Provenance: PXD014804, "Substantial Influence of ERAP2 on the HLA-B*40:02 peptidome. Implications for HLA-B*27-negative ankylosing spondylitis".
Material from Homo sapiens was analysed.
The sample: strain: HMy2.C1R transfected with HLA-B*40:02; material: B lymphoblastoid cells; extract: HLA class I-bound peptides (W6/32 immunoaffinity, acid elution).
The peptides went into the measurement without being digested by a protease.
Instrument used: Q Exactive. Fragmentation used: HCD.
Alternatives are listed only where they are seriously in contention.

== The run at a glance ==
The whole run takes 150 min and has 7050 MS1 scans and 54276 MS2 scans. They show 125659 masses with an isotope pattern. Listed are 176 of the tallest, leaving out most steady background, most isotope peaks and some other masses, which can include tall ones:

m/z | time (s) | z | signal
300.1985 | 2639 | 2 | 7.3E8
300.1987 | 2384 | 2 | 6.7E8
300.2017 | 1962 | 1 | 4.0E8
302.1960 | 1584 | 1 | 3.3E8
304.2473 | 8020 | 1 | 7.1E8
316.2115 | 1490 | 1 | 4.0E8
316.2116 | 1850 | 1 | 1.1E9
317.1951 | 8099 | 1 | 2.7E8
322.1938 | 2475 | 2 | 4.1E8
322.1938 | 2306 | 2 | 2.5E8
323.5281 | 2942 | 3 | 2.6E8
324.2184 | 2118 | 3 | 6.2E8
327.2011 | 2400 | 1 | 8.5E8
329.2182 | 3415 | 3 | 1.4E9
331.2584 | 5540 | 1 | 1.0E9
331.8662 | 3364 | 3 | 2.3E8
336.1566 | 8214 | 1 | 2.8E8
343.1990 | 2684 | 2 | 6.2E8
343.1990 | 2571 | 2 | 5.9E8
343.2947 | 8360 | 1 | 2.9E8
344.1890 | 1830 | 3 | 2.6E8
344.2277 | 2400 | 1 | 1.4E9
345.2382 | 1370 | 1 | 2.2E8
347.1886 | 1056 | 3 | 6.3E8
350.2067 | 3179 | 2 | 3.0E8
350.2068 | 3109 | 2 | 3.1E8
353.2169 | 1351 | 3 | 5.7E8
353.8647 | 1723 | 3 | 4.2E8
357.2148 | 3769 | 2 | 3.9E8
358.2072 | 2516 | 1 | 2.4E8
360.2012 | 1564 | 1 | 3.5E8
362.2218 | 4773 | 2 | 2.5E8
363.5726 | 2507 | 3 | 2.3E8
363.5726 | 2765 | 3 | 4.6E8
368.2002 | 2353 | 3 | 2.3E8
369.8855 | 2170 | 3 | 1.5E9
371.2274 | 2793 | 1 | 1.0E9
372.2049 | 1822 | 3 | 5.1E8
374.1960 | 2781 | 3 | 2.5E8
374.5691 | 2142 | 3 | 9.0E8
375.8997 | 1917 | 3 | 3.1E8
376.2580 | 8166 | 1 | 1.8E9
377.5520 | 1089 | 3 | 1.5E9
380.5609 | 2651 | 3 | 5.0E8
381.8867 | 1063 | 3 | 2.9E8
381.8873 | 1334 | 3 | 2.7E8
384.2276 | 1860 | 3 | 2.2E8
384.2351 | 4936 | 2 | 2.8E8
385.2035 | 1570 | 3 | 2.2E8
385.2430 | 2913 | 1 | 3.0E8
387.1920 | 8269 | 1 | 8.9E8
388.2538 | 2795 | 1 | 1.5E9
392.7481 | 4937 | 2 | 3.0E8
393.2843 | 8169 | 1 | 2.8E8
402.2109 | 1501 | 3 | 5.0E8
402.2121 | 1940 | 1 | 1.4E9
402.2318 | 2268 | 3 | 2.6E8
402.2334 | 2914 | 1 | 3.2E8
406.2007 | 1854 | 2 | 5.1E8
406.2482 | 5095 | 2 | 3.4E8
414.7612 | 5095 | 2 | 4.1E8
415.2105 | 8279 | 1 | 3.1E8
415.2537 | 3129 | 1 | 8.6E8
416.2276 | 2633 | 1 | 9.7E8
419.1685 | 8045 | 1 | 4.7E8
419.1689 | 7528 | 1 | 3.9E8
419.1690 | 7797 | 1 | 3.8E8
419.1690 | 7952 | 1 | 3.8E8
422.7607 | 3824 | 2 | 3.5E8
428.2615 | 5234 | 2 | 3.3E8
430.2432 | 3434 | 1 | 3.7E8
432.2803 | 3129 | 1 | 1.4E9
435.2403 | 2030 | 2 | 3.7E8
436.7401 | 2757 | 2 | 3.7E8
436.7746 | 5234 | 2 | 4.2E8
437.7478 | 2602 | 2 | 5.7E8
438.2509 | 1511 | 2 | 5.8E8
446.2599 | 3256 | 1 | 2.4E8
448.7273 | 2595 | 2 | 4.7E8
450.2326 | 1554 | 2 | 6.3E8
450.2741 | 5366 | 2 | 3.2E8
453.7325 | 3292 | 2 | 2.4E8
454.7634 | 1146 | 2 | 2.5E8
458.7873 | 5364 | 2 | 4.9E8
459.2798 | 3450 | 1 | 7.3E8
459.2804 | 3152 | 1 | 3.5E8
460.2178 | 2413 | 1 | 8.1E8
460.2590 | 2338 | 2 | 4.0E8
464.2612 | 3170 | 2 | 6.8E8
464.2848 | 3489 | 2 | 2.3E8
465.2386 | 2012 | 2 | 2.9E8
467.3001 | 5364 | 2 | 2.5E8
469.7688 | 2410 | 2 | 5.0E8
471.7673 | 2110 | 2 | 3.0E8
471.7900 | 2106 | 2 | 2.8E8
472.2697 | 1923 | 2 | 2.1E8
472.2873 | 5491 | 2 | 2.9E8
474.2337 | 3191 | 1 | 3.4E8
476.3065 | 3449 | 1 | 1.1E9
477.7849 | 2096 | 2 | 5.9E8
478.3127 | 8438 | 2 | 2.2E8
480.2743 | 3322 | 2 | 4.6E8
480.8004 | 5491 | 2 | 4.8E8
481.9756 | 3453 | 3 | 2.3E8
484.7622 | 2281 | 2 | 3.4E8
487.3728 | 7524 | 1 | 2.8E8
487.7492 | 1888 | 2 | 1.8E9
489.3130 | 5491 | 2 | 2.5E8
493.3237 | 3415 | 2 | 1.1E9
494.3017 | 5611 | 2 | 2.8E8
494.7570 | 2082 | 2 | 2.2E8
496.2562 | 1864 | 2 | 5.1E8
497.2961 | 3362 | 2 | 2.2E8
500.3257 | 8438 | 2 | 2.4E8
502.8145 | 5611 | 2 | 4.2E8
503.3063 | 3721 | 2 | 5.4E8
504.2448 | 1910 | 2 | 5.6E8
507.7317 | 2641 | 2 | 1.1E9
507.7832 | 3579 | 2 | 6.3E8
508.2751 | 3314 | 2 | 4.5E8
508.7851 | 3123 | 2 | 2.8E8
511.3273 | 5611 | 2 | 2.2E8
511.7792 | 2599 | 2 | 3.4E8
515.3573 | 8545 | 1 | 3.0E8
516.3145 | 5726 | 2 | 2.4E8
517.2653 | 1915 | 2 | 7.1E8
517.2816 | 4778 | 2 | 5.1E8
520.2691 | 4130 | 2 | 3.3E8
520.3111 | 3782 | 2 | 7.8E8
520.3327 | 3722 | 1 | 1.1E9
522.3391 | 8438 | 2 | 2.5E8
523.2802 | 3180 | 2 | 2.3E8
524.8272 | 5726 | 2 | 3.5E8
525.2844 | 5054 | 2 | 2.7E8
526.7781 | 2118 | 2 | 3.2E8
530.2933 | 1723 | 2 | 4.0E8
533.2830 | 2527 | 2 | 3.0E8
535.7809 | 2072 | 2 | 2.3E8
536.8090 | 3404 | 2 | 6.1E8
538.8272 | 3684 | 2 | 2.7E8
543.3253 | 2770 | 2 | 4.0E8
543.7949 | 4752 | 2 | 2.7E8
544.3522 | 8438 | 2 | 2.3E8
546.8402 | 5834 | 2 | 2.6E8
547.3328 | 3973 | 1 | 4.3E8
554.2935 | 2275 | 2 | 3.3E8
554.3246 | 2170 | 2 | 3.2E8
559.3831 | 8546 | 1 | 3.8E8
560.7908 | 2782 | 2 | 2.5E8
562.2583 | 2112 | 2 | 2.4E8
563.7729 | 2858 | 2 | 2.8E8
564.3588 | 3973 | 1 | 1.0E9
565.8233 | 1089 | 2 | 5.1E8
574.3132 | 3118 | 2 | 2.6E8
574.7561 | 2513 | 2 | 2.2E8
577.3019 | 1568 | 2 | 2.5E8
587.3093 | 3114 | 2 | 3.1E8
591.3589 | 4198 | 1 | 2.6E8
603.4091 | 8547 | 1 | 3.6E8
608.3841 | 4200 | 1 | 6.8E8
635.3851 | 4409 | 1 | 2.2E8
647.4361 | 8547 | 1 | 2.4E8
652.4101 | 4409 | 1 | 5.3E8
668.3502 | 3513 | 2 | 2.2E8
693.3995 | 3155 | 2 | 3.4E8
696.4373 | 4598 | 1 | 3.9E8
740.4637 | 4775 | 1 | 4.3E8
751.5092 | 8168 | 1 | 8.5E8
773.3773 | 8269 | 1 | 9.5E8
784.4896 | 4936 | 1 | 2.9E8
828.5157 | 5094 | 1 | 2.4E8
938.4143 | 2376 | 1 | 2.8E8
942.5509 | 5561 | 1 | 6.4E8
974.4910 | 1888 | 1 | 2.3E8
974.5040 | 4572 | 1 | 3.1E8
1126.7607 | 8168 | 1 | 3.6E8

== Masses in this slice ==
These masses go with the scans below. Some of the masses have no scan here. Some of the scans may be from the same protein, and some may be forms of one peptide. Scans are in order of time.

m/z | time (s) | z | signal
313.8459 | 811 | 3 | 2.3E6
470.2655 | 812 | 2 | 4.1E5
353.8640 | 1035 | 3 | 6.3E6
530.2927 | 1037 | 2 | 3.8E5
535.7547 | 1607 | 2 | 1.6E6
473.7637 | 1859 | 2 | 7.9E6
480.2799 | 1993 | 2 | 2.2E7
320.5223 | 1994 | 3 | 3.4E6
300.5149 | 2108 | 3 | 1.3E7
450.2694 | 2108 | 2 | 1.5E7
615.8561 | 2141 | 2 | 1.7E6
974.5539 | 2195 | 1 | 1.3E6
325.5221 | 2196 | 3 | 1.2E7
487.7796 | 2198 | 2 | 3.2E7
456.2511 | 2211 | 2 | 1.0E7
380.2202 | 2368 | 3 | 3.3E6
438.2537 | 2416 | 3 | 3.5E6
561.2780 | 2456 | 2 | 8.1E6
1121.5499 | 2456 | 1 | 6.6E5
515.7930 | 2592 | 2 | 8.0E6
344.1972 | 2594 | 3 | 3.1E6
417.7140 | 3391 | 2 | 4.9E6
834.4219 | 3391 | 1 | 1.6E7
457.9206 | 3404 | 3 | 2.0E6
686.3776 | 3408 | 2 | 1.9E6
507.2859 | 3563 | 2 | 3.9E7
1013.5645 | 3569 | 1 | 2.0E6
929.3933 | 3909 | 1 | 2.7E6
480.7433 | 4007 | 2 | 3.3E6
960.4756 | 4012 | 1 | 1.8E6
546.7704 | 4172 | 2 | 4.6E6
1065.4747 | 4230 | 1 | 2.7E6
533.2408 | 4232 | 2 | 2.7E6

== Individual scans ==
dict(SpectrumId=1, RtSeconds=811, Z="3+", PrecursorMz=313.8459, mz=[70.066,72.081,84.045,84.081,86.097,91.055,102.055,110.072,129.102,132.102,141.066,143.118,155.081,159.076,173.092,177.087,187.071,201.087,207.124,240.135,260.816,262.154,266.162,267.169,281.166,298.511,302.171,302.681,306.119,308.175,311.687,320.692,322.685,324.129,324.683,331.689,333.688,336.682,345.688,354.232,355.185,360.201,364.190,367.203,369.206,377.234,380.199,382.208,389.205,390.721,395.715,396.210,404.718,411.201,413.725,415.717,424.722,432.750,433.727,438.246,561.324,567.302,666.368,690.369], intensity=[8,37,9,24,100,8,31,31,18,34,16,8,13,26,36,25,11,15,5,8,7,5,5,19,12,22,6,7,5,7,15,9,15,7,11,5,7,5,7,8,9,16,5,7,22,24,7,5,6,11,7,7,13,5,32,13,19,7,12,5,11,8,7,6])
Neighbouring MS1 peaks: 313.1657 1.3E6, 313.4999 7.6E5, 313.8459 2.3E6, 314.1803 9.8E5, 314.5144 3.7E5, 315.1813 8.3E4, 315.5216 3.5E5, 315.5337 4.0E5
Peak identities:
- 132.102: y1
- 377.234: y6++
- 187.071: b2
- 324.129: b3
- 355.185: b6++
- 404.718: b7++
- 432.750: y7-H2O++
- 306.119: b3-H2O
- 395.715: b7-H2O++
- 396.210: b7-NH3++
- 159.076: a2
- 308.175: precursor-NH3+++
- 72.081: imm V
- 84.045: imm E-H2O
- 84.081: imm K-NH3
- 86.097: imm L/I
- 102.055: imm E
- 110.072: imm H
Best hit: GEHKEKVL (highly likely, 95%)

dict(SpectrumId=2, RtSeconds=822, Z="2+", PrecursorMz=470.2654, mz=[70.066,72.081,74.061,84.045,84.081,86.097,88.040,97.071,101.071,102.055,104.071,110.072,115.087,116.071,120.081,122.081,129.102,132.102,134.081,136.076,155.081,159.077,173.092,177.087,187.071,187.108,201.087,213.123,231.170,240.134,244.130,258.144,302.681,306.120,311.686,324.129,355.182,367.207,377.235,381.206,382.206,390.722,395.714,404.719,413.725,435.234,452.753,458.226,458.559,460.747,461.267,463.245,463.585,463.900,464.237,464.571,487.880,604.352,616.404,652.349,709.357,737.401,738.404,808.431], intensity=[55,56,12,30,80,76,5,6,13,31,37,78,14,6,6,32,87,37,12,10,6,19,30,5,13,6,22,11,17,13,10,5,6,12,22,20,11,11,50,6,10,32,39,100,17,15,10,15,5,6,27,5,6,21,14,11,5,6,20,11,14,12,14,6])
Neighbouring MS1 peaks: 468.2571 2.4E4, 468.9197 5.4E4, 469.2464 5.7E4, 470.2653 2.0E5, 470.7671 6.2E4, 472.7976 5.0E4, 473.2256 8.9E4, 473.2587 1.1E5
The same neutral mass as scan 1, in a different charge state and at about the same time. Recurring here: that scan's b2, b3, b6++, b7++, y1 and y6++.
Peak identities:
- 132.102: y1
- 231.170: y2
- 616.404: y5
- 377.235: y6++
- 187.071: b2
- 324.129: b3
- 709.357: b6
- 355.182: b6++
- 808.431: b7
- 404.719: b7++
- 306.120: b3-H2O
- 395.714: b7-H2O++
- 159.077: a2
- 240.134: int. KE-H2O
- 258.144: int. KE
- 72.081: imm V
- 84.045: imm E-H2O
- 84.081: imm K-NH3
- 86.097: imm L/I
- 102.055: imm E
- 110.072: imm H
Best hit: GEHKEKVL (highly likely, 95%)

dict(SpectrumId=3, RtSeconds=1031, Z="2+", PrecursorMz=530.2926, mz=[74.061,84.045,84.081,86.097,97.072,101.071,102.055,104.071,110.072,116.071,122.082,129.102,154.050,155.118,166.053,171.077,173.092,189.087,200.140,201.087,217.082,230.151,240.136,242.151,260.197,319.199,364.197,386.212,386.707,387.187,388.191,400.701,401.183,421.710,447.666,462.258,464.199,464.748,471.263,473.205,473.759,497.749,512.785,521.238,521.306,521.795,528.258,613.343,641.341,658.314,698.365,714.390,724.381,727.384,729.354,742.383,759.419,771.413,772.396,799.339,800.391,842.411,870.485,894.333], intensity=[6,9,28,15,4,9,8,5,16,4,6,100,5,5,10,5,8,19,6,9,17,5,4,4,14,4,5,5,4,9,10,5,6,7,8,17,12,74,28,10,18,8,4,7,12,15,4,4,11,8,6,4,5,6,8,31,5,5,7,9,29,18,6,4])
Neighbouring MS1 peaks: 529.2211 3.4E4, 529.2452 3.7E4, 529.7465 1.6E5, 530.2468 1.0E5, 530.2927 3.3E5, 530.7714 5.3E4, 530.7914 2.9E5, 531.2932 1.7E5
Peak identities:
- 260.197: y2
- 401.183: b3
- 658.314: b5
- 729.354: b6
- 800.391: b7
- 400.701: b7++
- 464.748: b8++
- 772.396: a7
- 84.045: imm E-H2O
- 84.081: imm K-NH3
- 86.097: imm L/I
- 102.055: imm E
Best hit: REDKEAAKL (almost certain, 99%)

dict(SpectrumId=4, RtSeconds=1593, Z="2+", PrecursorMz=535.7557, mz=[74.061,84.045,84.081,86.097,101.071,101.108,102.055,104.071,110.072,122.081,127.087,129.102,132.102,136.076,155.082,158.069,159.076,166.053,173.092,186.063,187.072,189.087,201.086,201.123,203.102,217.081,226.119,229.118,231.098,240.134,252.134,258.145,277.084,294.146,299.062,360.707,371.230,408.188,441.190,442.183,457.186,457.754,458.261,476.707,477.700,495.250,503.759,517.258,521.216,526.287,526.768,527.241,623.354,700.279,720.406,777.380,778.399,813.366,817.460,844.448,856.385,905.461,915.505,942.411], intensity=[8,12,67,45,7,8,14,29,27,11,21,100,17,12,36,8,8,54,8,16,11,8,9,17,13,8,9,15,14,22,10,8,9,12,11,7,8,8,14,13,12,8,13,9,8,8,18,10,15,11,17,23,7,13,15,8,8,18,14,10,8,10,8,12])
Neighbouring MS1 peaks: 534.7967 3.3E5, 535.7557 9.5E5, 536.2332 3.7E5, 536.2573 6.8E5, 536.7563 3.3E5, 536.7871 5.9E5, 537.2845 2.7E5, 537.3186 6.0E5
Peak identities:
- 166.053: y1
- 700.279: y5
- 813.366: y6
- 942.411: y7
- 258.145: b2
- 371.230: b3
- 905.461: b7
- 240.134: b2-H2O
- 101.108: a1
- 503.759: precursor-CH4SO++
- 527.241: precursor-NH3++
- 84.045: imm E-H2O
- 84.081: imm K-NH3
- 86.097: imm L/I
- 102.055: imm E
- 136.076: imm Y
Best hit: KELEEIYM(+15.99) (about even, 40%)

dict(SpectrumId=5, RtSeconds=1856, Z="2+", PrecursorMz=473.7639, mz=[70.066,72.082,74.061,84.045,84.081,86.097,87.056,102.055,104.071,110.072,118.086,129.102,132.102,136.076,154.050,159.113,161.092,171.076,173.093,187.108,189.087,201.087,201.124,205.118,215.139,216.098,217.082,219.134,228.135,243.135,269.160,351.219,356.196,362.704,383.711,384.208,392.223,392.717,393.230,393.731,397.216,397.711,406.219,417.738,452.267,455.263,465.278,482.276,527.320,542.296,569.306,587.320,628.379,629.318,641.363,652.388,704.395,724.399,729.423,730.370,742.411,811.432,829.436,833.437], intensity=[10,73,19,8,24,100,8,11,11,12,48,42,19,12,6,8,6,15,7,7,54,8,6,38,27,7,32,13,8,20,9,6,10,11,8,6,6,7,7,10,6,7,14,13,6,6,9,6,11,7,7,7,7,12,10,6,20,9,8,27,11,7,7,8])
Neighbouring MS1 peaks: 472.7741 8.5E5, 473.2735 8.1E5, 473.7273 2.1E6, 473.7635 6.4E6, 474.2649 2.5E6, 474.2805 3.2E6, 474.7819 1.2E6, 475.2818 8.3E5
Peak identities:
- 118.086: y1
- 205.118: y2
- 704.395: y7
- 833.437: y8
- 243.135: b2
- 527.320: b5
- 641.363: b6
- 742.411: b7
- 829.436: b8
- 187.108: y2-H2O
- 724.399: b7-H2O
- 362.704: b7-H2O++
- 811.432: b8-H2O
- 406.219: b8-H2O++
- 215.139: a2
- 161.092: int. TS-CO
- 171.076: int. TS-H2O
- 189.087: int. TS
- 216.098: int. NT
- 72.082: imm V
- 74.061: imm T
- 84.045: imm E-H2O
- 84.081: imm K-NH3
- 86.097: imm L/I
- 87.056: imm N
- 102.055: imm E
Best hit: LEKGVNTSV (highly likely, 95%)

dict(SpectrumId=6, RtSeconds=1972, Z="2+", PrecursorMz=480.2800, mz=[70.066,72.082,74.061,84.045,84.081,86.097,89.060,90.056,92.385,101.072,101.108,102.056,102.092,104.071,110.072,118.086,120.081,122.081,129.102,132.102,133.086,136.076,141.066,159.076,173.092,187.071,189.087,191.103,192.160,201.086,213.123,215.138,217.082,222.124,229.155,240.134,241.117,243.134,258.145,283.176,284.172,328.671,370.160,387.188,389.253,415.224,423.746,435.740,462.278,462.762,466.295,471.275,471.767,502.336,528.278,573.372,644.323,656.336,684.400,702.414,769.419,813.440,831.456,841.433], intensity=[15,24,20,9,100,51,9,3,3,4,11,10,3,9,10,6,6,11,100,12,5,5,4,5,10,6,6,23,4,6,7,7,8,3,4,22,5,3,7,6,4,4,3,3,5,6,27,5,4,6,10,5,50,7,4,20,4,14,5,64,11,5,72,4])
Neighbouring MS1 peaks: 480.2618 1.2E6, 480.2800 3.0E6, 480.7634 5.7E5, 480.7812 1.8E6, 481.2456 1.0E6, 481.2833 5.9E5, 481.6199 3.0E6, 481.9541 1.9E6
Peak identities:
- 132.102: y1
- 389.253: y3
- 502.336: y4
- 573.372: y5
- 702.414: y6
- 831.456: y7
- 258.145: b2
- 387.188: b3
- 215.138: y2-H2O
- 684.400: y6-H2O
- 813.440: y7-H2O
- 240.134: b2-H2O
- 241.117: b2-NH3
- 370.160: b3-NH3
- 101.108: a1
- 471.275: precursor-H2O++
- 471.767: precursor-NH3++
- 74.061: imm T
- 84.045: imm E-H2O
- 84.081: imm K-NH3
- 86.097: imm L/I
- 102.056: imm E
Best hit: KEEAIRTL (almost certain, 98%)

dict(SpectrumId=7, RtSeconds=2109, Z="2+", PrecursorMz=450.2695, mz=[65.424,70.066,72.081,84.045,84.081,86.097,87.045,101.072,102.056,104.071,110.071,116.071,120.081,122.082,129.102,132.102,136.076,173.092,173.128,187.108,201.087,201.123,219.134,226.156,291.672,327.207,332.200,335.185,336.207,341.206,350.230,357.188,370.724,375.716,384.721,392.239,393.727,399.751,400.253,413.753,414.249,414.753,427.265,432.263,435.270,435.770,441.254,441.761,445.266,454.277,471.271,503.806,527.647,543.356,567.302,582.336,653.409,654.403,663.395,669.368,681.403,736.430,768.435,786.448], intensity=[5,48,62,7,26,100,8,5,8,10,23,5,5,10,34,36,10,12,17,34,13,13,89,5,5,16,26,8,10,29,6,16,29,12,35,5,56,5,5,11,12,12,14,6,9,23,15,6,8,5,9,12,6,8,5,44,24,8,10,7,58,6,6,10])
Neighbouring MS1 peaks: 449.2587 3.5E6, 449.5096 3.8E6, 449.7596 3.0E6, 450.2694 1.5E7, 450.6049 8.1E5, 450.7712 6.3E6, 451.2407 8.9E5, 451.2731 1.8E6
Peak identities:
- 132.102: y1
- 219.134: y2
- 543.356: y5
- 350.230: y6++
- 414.753: y7++
- 201.087: b2
- 357.188: b3
- 582.336: b5
- 291.672: b5++
- 681.403: b6
- 341.206: b6++
- 768.435: b7
- 384.721: b7++
- 201.123: y2-H2O
- 663.395: b6-H2O
- 332.200: b6-H2O++
- 375.716: b7-H2O++
- 173.092: a2
- 653.409: a6
- 187.108: int. VS
- 226.156: int. PK
- 70.066: imm P
- 72.081: imm V
- 84.045: imm E-H2O
- 84.081: imm K-NH3
- 86.097: imm L/I
- 102.056: imm E
Best hit: AERPKVSL (almost certain, 99%)

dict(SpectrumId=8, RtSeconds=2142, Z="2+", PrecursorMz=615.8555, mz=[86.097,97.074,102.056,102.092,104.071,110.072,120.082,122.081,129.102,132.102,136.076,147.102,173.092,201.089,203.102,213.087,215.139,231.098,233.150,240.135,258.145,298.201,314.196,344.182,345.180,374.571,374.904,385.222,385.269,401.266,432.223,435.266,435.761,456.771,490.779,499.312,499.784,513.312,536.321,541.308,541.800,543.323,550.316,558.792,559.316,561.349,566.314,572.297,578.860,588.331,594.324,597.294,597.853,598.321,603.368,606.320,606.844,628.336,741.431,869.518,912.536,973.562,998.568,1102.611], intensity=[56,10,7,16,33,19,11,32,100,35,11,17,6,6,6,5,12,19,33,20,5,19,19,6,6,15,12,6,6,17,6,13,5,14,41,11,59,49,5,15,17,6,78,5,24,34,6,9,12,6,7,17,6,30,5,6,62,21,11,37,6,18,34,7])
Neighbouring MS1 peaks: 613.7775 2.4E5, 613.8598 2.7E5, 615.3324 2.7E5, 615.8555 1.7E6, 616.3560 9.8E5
Peak identities:
- 132.102: y1
- 233.150: y2
- 603.368: y5
- 973.562: y8
- 1102.611: y9
- 258.145: b2
- 513.312: b4
- 628.336: b5
- 741.431: b6
- 869.518: b7
- 435.266: b7++
- 998.568: b8
- 499.784: b8++
- 550.316: b9++
- 215.139: y2-H2O
- 344.182: y3-H2O
- 240.135: b2-H2O
- 490.779: b8-H2O++
- 541.308: b9-H2O++
- 541.800: b9-NH3++
- 606.844: precursor-H2O++
- 203.102: int. ET-CO
- 213.087: int. ET-H2O
- 231.098: int. ET
- 385.222: int. EVR
- 86.097: imm L/I
- 102.056: imm E
Best hit: KEVRDLKETL (almost certain, 99%)

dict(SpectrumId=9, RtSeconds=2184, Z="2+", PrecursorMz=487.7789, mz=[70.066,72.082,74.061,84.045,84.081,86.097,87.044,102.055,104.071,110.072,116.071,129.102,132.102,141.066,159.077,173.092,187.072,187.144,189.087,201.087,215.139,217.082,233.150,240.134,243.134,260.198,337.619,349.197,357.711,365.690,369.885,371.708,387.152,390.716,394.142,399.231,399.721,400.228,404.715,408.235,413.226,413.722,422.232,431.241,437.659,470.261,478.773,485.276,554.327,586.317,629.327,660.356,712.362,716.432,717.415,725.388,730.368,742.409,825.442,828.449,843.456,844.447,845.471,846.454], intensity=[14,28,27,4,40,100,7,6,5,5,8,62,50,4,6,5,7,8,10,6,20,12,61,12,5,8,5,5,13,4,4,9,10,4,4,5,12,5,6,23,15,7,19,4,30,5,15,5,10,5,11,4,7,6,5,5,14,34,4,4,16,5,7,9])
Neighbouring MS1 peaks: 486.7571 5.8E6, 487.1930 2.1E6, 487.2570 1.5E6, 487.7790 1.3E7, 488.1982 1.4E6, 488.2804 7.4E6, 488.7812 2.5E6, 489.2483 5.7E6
Peak identities:
- 132.102: y1
- 233.150: y2
- 717.415: y7
- 846.454: y8
- 629.327: b6
- 742.409: b7
- 371.708: b7++
- 843.456: b8
- 422.232: b8++
- 215.139: y2-H2O
- 828.449: y8-H2O
- 240.134: b2-H2O
- 725.388: b7-NH3
- 825.442: b8-H2O
- 413.226: b8-H2O++
- 413.722: b8-NH3++
- 478.773: precursor-H2O++
- 159.077: int. GE-CO
- 187.072: int. GE
- 243.134: int. EL
- 74.061: imm T
- 84.045: imm E-H2O
- 84.081: imm K-NH3
- 86.097: imm L/I
- 102.055: imm E
Best hit: KEKGGELTL (about even, 55%); KENKELTL (about even, 40%)

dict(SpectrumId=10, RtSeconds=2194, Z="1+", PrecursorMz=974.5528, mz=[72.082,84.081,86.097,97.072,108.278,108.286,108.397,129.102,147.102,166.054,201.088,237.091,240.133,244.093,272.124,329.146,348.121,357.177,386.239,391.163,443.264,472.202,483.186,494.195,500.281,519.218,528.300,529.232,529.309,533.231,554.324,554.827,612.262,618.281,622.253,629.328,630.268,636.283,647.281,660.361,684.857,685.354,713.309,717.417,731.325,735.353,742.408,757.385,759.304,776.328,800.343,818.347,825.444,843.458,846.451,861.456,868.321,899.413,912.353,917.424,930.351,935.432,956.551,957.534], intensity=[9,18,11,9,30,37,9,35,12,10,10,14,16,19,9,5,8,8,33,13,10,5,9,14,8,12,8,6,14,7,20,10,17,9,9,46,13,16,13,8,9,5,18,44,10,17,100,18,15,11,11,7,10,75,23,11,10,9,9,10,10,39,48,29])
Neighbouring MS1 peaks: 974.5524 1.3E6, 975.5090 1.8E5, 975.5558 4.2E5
Peak identities:
- 717.417: y7
- 846.451: y8
- 386.239: b3
- 443.264: b4
- 500.281: b5
- 629.328: b6
- 742.408: b7
- 843.458: b8
- 825.444: b8-H2O
- 956.551: precursor-H2O
- 957.534: precursor-NH3
- 244.093: int. GGE
- 357.177: int. GGEL
- 84.081: imm K-NH3
- 86.097: imm L/I
Best hit: KEKGGELTL (almost certain, 99%)

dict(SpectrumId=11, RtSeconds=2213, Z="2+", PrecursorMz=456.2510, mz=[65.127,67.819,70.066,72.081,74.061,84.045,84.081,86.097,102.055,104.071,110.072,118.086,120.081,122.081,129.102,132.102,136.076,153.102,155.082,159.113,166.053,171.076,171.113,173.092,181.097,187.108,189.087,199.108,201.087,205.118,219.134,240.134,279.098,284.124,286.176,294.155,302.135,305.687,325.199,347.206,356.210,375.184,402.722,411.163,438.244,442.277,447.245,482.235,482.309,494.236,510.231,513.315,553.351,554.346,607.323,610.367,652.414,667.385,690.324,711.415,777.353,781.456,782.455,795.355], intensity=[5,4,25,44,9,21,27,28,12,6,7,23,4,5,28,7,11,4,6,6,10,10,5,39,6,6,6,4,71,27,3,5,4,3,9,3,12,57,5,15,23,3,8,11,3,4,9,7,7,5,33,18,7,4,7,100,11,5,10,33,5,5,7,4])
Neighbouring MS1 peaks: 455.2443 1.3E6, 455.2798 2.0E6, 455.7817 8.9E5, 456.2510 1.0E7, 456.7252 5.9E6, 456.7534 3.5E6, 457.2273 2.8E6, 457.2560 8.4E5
Peak identities:
- 132.102: y1
- 286.176: y3
- 442.277: y4
- 513.315: y5
- 610.367: y6
- 305.687: y6++
- 711.415: y7
- 356.210: y7++
- 201.087: b2
- 302.135: b3
- 171.113: y2-H2O
- 347.206: y7-H2O++
- 284.124: b3-H2O
- 173.092: a2
- 447.245: precursor-H2O++
- 155.082: int. PG
- 181.097: int. TP-H2O
- 199.108: int. TP
- 325.199: int. PAR
- 70.066: imm P
- 74.061: imm T
- 84.045: imm E-H2O
- 86.097: imm L/I
- 102.055: imm E
Best hit: AETPARPGL (almost certain, 99%)

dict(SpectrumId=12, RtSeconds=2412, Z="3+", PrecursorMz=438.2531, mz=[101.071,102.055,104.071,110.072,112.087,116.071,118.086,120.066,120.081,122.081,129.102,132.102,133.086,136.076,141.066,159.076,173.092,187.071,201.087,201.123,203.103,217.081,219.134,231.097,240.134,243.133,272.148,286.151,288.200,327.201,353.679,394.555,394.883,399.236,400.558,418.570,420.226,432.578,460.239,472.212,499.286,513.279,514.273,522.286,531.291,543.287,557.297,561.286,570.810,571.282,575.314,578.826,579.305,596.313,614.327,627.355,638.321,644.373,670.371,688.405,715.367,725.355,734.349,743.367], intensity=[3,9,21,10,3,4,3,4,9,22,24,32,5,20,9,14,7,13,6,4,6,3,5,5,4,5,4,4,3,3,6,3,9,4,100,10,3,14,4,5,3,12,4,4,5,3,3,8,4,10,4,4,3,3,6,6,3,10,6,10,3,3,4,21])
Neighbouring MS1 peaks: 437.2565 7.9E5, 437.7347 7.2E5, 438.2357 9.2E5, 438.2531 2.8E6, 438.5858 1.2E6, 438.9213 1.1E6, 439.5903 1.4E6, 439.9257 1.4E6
Peak identities:
- 132.102: y1
- 288.200: y2
- 531.291: y4
- 578.826: y9++
- 286.151: b2
- 399.236: b3
- 513.279: b4
- 432.578: precursor-NH3+++
- 102.055: imm E
- 112.087: imm R-NH3
Best hit: REINIRNERL (highly likely, 90%)

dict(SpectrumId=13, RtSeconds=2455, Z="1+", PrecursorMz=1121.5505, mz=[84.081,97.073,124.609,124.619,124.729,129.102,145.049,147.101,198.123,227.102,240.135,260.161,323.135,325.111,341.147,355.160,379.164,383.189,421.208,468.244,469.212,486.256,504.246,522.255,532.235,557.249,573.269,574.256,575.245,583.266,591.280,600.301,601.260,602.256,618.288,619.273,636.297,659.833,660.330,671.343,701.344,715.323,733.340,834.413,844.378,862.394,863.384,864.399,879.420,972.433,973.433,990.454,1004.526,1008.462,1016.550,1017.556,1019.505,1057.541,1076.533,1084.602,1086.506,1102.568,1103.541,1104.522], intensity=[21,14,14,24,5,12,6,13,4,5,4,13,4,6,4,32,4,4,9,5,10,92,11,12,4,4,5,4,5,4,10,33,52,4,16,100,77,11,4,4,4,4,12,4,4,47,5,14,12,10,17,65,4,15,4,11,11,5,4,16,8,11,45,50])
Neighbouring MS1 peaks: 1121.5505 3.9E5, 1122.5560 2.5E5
Peak identities:
- 260.161: y2
- 486.256: y4
- 600.301: y5
- 701.344: y6
- 864.399: y7
- 421.208: b3
- 522.255: b4
- 636.297: b5
- 862.394: b7
- 990.454: b8
- 468.244: y4-H2O
- 583.266: y5-NH3
- 504.246: b4-H2O
- 618.288: b5-H2O
- 619.273: b5-NH3
- 844.378: b7-H2O
- 972.433: b8-H2O
- 973.433: b8-NH3
- 1103.541: precursor-H2O
- 1104.522: precursor-NH3
- 227.102: int. PE
- 323.135: int. NPE-H2O
- 341.147: int. NPE
- 355.160: int. PEQ
- 84.081: imm K-NH3
Best hit: KEYTNPEQI (almost certain, 99%)

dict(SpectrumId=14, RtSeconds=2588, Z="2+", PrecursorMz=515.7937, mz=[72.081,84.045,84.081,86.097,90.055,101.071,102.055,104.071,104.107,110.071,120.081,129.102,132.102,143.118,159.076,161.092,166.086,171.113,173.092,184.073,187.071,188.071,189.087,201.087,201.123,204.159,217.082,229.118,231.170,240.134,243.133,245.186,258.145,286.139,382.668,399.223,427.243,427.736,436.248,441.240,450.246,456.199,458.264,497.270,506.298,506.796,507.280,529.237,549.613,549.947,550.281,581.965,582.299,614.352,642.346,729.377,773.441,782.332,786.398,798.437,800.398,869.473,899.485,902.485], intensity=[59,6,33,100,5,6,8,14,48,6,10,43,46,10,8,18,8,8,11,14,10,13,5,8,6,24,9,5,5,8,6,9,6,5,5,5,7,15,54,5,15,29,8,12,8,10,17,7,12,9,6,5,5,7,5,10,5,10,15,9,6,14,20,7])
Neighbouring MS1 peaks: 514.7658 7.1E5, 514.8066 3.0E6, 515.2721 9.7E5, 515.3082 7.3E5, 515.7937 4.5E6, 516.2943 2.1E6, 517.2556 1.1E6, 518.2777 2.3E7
Peak identities:
- 132.102: y1
- 245.186: y2
- 773.441: y7
- 902.485: y8
- 258.145: b2
- 614.352: b5
- 729.377: b6
- 786.398: b7
- 899.485: b8
- 450.246: b8++
- 399.223: y4-H2O
- 240.134: b2-H2O
- 497.270: b4-H2O
- 441.240: b8-H2O++
- 507.280: precursor-NH3++
- 286.139: int. DGL
- 72.081: imm V
- 84.045: imm E-H2O
- 84.081: imm K-NH3
- 86.097: imm L/I
- 102.055: imm E
Best hit: KEKEVDGLL (almost certain, 99%)

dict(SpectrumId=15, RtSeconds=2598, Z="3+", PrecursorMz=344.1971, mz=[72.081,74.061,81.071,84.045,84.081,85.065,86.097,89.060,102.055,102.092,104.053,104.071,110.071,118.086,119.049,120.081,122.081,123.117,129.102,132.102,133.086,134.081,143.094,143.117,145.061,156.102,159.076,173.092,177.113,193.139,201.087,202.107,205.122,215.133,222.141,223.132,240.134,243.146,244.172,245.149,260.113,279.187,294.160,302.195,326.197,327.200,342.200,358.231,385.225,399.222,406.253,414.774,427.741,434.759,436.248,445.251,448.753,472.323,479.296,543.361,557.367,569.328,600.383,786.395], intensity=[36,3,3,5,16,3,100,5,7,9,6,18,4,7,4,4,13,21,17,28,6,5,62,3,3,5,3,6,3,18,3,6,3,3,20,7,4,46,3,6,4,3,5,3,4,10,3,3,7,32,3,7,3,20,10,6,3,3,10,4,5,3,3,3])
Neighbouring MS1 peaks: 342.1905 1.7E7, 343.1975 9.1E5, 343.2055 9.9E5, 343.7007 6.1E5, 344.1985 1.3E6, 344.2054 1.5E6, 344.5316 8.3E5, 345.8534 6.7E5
Peak identities:
- 132.102: y1
- 786.395: b7
- 399.222: y4-H2O
- 240.134: b2-H2O
- 72.081: imm V
- 84.045: imm E-H2O
- 84.081: imm K-NH3
- 86.097: imm L/I
- 102.055: imm E
Best hit: KEKEVDGLL (highly likely, 85%)

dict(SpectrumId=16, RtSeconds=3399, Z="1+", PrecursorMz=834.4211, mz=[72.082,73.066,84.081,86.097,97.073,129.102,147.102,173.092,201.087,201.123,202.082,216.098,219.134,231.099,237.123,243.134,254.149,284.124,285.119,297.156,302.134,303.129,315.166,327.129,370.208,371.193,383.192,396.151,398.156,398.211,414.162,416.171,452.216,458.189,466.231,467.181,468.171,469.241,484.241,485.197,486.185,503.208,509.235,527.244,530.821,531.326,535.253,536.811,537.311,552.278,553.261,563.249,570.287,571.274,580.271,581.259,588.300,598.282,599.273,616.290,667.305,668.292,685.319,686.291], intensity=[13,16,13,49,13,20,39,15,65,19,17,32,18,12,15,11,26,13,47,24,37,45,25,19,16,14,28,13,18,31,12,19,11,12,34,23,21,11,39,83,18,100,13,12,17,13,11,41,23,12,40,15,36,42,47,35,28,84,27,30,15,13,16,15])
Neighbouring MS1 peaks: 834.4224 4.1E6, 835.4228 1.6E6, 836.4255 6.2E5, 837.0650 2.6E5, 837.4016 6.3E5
Peak identities:
- 219.134: y2
- 201.087: b2
- 302.134: b3
- 416.171: b4
- 503.208: b5
- 616.290: b6
- 201.123: y2-H2O
- 485.197: b5-H2O
- 486.185: b5-NH3
- 598.282: b6-H2O
- 599.273: b6-NH3
- 685.319: b7-H2O
- 686.291: b7-NH3
- 173.092: a2
- 588.300: a6
- 285.119: int. TNS-H2O
- 297.156: int. NSI-H2O
- 303.129: int. TNS
- 315.166: int. NSI
- 86.097: imm L/I
Best hit: AETNSISL (highly likely, 95%)

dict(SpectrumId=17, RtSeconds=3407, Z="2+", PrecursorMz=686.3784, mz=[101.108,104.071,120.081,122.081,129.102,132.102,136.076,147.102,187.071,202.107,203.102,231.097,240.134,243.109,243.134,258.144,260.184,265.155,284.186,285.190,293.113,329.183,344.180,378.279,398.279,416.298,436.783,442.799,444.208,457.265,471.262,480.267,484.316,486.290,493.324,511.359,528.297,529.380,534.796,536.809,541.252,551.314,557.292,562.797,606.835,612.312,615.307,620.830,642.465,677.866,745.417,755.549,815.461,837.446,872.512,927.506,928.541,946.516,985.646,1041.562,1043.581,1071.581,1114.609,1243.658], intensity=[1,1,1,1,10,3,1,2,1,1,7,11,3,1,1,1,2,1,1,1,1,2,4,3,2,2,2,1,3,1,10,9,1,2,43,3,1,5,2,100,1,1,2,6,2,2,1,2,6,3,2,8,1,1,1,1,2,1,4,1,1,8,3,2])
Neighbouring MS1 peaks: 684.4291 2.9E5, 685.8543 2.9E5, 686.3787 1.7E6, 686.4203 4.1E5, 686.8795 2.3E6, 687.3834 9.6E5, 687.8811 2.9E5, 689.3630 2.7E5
Peak identities:
- 132.102: y1
- 815.461: y7
- 928.541: y8
- 1043.581: y9
- 1114.609: y10
- 1243.658: y11
- 258.144: b2
- 329.183: b3
- 444.208: b4
- 557.292: b5
- 927.506: b8
- 1041.562: b9
- 620.830: b11++
- 240.134: b2-H2O
- 612.312: b11-NH3++
- 101.108: a1
- 677.866: precursor-NH3++
Best hit: KEADIEKLNQAL (highly likely, 90%)

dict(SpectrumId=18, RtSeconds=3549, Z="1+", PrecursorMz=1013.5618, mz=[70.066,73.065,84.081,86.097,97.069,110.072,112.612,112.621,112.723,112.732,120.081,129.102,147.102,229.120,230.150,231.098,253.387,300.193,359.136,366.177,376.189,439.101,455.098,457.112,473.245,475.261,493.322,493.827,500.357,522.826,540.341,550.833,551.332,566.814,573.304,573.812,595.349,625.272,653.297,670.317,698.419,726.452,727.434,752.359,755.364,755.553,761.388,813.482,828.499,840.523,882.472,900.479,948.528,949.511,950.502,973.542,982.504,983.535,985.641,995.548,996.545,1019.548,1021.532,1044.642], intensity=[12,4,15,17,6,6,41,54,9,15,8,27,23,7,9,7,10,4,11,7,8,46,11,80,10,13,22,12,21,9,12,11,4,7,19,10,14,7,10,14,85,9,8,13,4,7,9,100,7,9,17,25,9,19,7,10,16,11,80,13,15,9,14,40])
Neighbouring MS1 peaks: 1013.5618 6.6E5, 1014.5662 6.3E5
Peak identities:
- 500.357: y4
- 726.452: y6
- 813.482: y7
- 670.317: b6
- 882.472: b8
- 653.297: b6-NH3
- 752.359: b7-NH3
- 995.548: precursor-H2O
- 996.545: precursor-NH3
- 70.066: imm P
- 86.097: imm L/I
Best hit: AESPERVLL (almost certain, 99%)

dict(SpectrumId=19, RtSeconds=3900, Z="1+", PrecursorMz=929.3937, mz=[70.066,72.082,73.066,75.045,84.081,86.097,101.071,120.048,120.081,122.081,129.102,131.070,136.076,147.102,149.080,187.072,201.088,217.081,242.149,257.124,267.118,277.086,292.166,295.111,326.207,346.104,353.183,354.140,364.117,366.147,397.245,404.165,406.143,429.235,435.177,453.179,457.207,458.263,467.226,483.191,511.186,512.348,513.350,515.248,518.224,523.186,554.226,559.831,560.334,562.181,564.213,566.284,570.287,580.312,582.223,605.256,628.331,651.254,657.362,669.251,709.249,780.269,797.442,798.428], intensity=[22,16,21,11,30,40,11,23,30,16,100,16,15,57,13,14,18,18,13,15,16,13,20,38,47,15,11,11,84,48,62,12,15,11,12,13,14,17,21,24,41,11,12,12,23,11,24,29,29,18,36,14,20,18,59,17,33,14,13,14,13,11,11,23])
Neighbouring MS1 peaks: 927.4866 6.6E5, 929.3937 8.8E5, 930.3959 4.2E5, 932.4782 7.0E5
Peak identities:
- 566.284: y5
- 217.081: b2
- 364.117: b3
- 511.186: b4
- 582.223: b5
- 669.251: b6
- 518.224: b5-CH4SO
- 564.213: b5-H2O
- 605.256: b6-CH4SO
- 483.191: a4
- 554.226: a5
- 366.147: int. M(+15.99)FA
- 453.179: int. M(+15.99)FAS
- 86.097: imm L/I
- 120.081: imm F
Best hit: SEM(+15.99)FASEL (almost certain, 99%)

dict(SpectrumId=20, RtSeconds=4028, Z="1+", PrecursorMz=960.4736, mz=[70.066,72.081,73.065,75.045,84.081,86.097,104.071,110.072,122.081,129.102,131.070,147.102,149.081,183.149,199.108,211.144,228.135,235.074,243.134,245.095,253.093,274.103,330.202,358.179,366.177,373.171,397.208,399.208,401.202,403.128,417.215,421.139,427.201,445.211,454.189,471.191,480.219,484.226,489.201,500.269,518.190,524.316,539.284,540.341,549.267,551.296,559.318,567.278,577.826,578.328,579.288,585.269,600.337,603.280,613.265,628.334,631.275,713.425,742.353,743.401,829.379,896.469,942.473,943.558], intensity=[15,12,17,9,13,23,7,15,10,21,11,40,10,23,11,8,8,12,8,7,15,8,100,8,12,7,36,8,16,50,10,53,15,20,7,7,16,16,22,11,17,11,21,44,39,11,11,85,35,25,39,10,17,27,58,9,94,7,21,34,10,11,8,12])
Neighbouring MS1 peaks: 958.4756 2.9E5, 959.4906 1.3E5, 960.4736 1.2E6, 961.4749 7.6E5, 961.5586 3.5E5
Peak identities:
- 330.202: y3
- 540.341: y5
- 274.103: b3
- 421.139: b4
- 518.190: b5
- 631.275: b6
- 829.379: b8
- 403.128: b4-H2O
- 454.189: b5-CH4SO
- 567.278: b6-CH4SO
- 613.265: b6-H2O
- 603.280: a6
- 896.469: precursor-CH4SO
- 358.179: int. M(+15.99)PI
- 445.211: int. SM(+15.99)PI
- 70.066: imm P
- 86.097: imm L/I
Best hit: GESM(+15.99)PIPTI (almost certain, 99%)

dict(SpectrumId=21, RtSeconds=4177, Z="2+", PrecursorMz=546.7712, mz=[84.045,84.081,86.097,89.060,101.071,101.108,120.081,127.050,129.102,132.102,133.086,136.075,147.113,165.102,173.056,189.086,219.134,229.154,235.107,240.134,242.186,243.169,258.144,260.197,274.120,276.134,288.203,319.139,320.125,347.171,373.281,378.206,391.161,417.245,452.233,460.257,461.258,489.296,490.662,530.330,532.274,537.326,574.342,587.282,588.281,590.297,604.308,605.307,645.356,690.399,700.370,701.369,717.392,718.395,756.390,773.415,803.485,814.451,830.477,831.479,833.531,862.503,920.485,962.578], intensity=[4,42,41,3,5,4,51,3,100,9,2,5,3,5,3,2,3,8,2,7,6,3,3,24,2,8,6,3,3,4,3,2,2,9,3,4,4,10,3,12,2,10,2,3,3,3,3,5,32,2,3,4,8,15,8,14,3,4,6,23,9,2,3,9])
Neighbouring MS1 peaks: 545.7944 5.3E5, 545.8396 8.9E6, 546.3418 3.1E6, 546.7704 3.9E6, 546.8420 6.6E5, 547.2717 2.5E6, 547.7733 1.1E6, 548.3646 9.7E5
Peak identities:
- 132.102: y1
- 288.203: y2
- 417.245: y3
- 530.330: y4
- 645.356: y5
- 773.415: y6
- 920.485: y7
- 173.056: b2
- 320.125: b3
- 756.390: y6-NH3
- 378.206: y6-H2O++
- 452.233: y7-NH3++
- 391.161: int. DFQ
- 84.045: imm E-H2O
- 86.097: imm L/I
- 101.071: imm Q
- 120.081: imm F
Best hit: GDFQDIERI (almost certain, 99%)
Likely interfering peptide: KEFAQIIKI, charge 2, m/z 545.34; its peaks: b2 258.144, y2 260.197, y3 373.281, b5 604.308, b6 717.392, b7 830.477

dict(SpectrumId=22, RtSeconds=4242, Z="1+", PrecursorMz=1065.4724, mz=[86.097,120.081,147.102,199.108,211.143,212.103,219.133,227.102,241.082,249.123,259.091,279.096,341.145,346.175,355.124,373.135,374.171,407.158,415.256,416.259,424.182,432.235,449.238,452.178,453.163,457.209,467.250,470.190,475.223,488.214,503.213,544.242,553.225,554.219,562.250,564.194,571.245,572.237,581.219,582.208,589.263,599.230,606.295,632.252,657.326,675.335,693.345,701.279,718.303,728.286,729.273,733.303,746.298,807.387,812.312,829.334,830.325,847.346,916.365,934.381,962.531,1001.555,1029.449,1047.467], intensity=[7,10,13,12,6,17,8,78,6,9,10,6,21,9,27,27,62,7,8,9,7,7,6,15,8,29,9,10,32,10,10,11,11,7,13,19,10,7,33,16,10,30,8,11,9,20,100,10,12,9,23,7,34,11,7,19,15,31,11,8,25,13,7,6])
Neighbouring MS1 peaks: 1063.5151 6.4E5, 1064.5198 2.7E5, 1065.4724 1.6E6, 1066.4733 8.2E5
Peak identities:
- 219.133: y2
- 467.250: y4
- 693.345: y6
- 807.387: y7
- 259.091: b2
- 373.135: b3
- 470.190: b4
- 599.230: b5
- 746.298: b6
- 847.346: b7
- 934.381: b8
- 449.238: y4-H2O
- 675.335: y6-H2O
- 452.178: b4-H2O
- 453.163: b4-NH3
- 581.219: b5-H2O
- 582.208: b5-NH3
- 728.286: b6-H2O
- 729.273: b6-NH3
- 829.334: b7-H2O
- 830.325: b7-NH3
- 916.365: b8-H2O
- 718.303: a6
- 1047.467: precursor-H2O
- 199.108: int. PE-CO
- 212.103: int. NP
- 227.102: int. PE
- 249.123: int. FT
- 341.145: int. ENP
- 374.171: int. PEF
- 488.214: int. NPEF
- 562.250: int. PEFTS
- 86.097: imm L/I
- 120.081: imm F
Best hit: EENPEFTSL (almost certain, 99%)

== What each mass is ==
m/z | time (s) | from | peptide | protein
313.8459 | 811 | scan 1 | GEHKEKVL | ATXN2L
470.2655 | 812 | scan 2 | GEHKEKVL | ATXN2L
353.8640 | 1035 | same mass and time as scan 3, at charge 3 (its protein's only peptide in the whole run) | REDKEAAKL | MMTAG2 (rests on one peptide)
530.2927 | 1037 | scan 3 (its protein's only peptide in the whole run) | REDKEAAKL | MMTAG2 (rests on one peptide)
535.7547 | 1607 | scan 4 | KELEEIYM(+15.99) (only a guess) | CHD1 (or a close relative), if the peptide is right
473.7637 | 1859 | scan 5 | LEKGVNTSV | SPAG5
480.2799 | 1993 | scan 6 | KEEAIRTL | SPAG5
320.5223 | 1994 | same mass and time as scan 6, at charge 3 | KEEAIRTL | SPAG5
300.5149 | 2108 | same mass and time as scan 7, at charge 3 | AERPKVSL | JADE2
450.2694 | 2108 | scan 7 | AERPKVSL | JADE2
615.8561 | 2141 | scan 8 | KEVRDLKETL | SPAG5
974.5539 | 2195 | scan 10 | KEKGGELTL | DTX3L
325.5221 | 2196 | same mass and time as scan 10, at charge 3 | KEKGGELTL | DTX3L
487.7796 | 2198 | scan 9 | KEKGGELTL (uncertain) | DTX3L, if the peptide is right
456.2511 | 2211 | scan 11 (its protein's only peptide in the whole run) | AETPARPGL | SH2B3 (rests on one peptide)
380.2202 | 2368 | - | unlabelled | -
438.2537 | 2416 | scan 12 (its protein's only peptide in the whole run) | REINIRNERL | JRKL (rests on one peptide)
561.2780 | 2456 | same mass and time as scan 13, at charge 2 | KEYTNPEQI | CHD1
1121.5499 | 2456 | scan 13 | KEYTNPEQI | CHD1
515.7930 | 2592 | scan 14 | KEKEVDGLL | ATXN2L
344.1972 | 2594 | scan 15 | KEKEVDGLL | ATXN2L
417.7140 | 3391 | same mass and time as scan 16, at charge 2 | AETNSISL | SPAG5
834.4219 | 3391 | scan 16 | AETNSISL | SPAG5
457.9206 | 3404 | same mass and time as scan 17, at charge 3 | KEADIEKLNQAL | SPAG5
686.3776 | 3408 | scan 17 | KEADIEKLNQAL | SPAG5
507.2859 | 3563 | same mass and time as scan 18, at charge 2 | AESPERVLL | THEMIS2
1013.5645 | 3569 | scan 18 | AESPERVLL | THEMIS2
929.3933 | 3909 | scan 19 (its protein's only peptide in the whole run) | SEM(+15.99)FASEL | TIPIN (rests on one peptide)
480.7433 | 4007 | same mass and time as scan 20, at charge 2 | GESM(+15.99)PIPTI | PAPOLG
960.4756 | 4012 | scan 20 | GESM(+15.99)PIPTI | PAPOLG
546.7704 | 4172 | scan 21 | GDFQDIERI | DTX3L
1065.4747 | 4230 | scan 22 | EENPEFTSL | THEMIS2
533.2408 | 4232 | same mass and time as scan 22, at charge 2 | EENPEFTSL | THEMIS2

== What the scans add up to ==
- Scans 1, 2, 14 and 15: 2 peptides of Ataxin-2-like protein (ATXN2L, Q8WWM7). These scans cover residues 221-228 and 579-587 of its 1075 residues.
- Scans 5, 6, 8, 16 and 17: 5 peptides of Sperm-associated antigen 5 (SPAG5, Q96R06). These scans cover residues 153-160, 346-354, 794-803, 991-998 and 1023-1034 of its 1193 residues.
- Scans 10 and 21: 2 peptides of E3 ubiquitin-protein ligase DTX3L (DTX3L, Q8TDB6). These scans cover residues 176-184 and 335-343 of its 740 residues. Scan 9 may belong here too.
- Scans 18 and 22: 2 peptides of Protein THEMIS2 (THEMIS2, Q5TEJ8). These scans cover residues 360-368 and 414-422 of its 643 residues.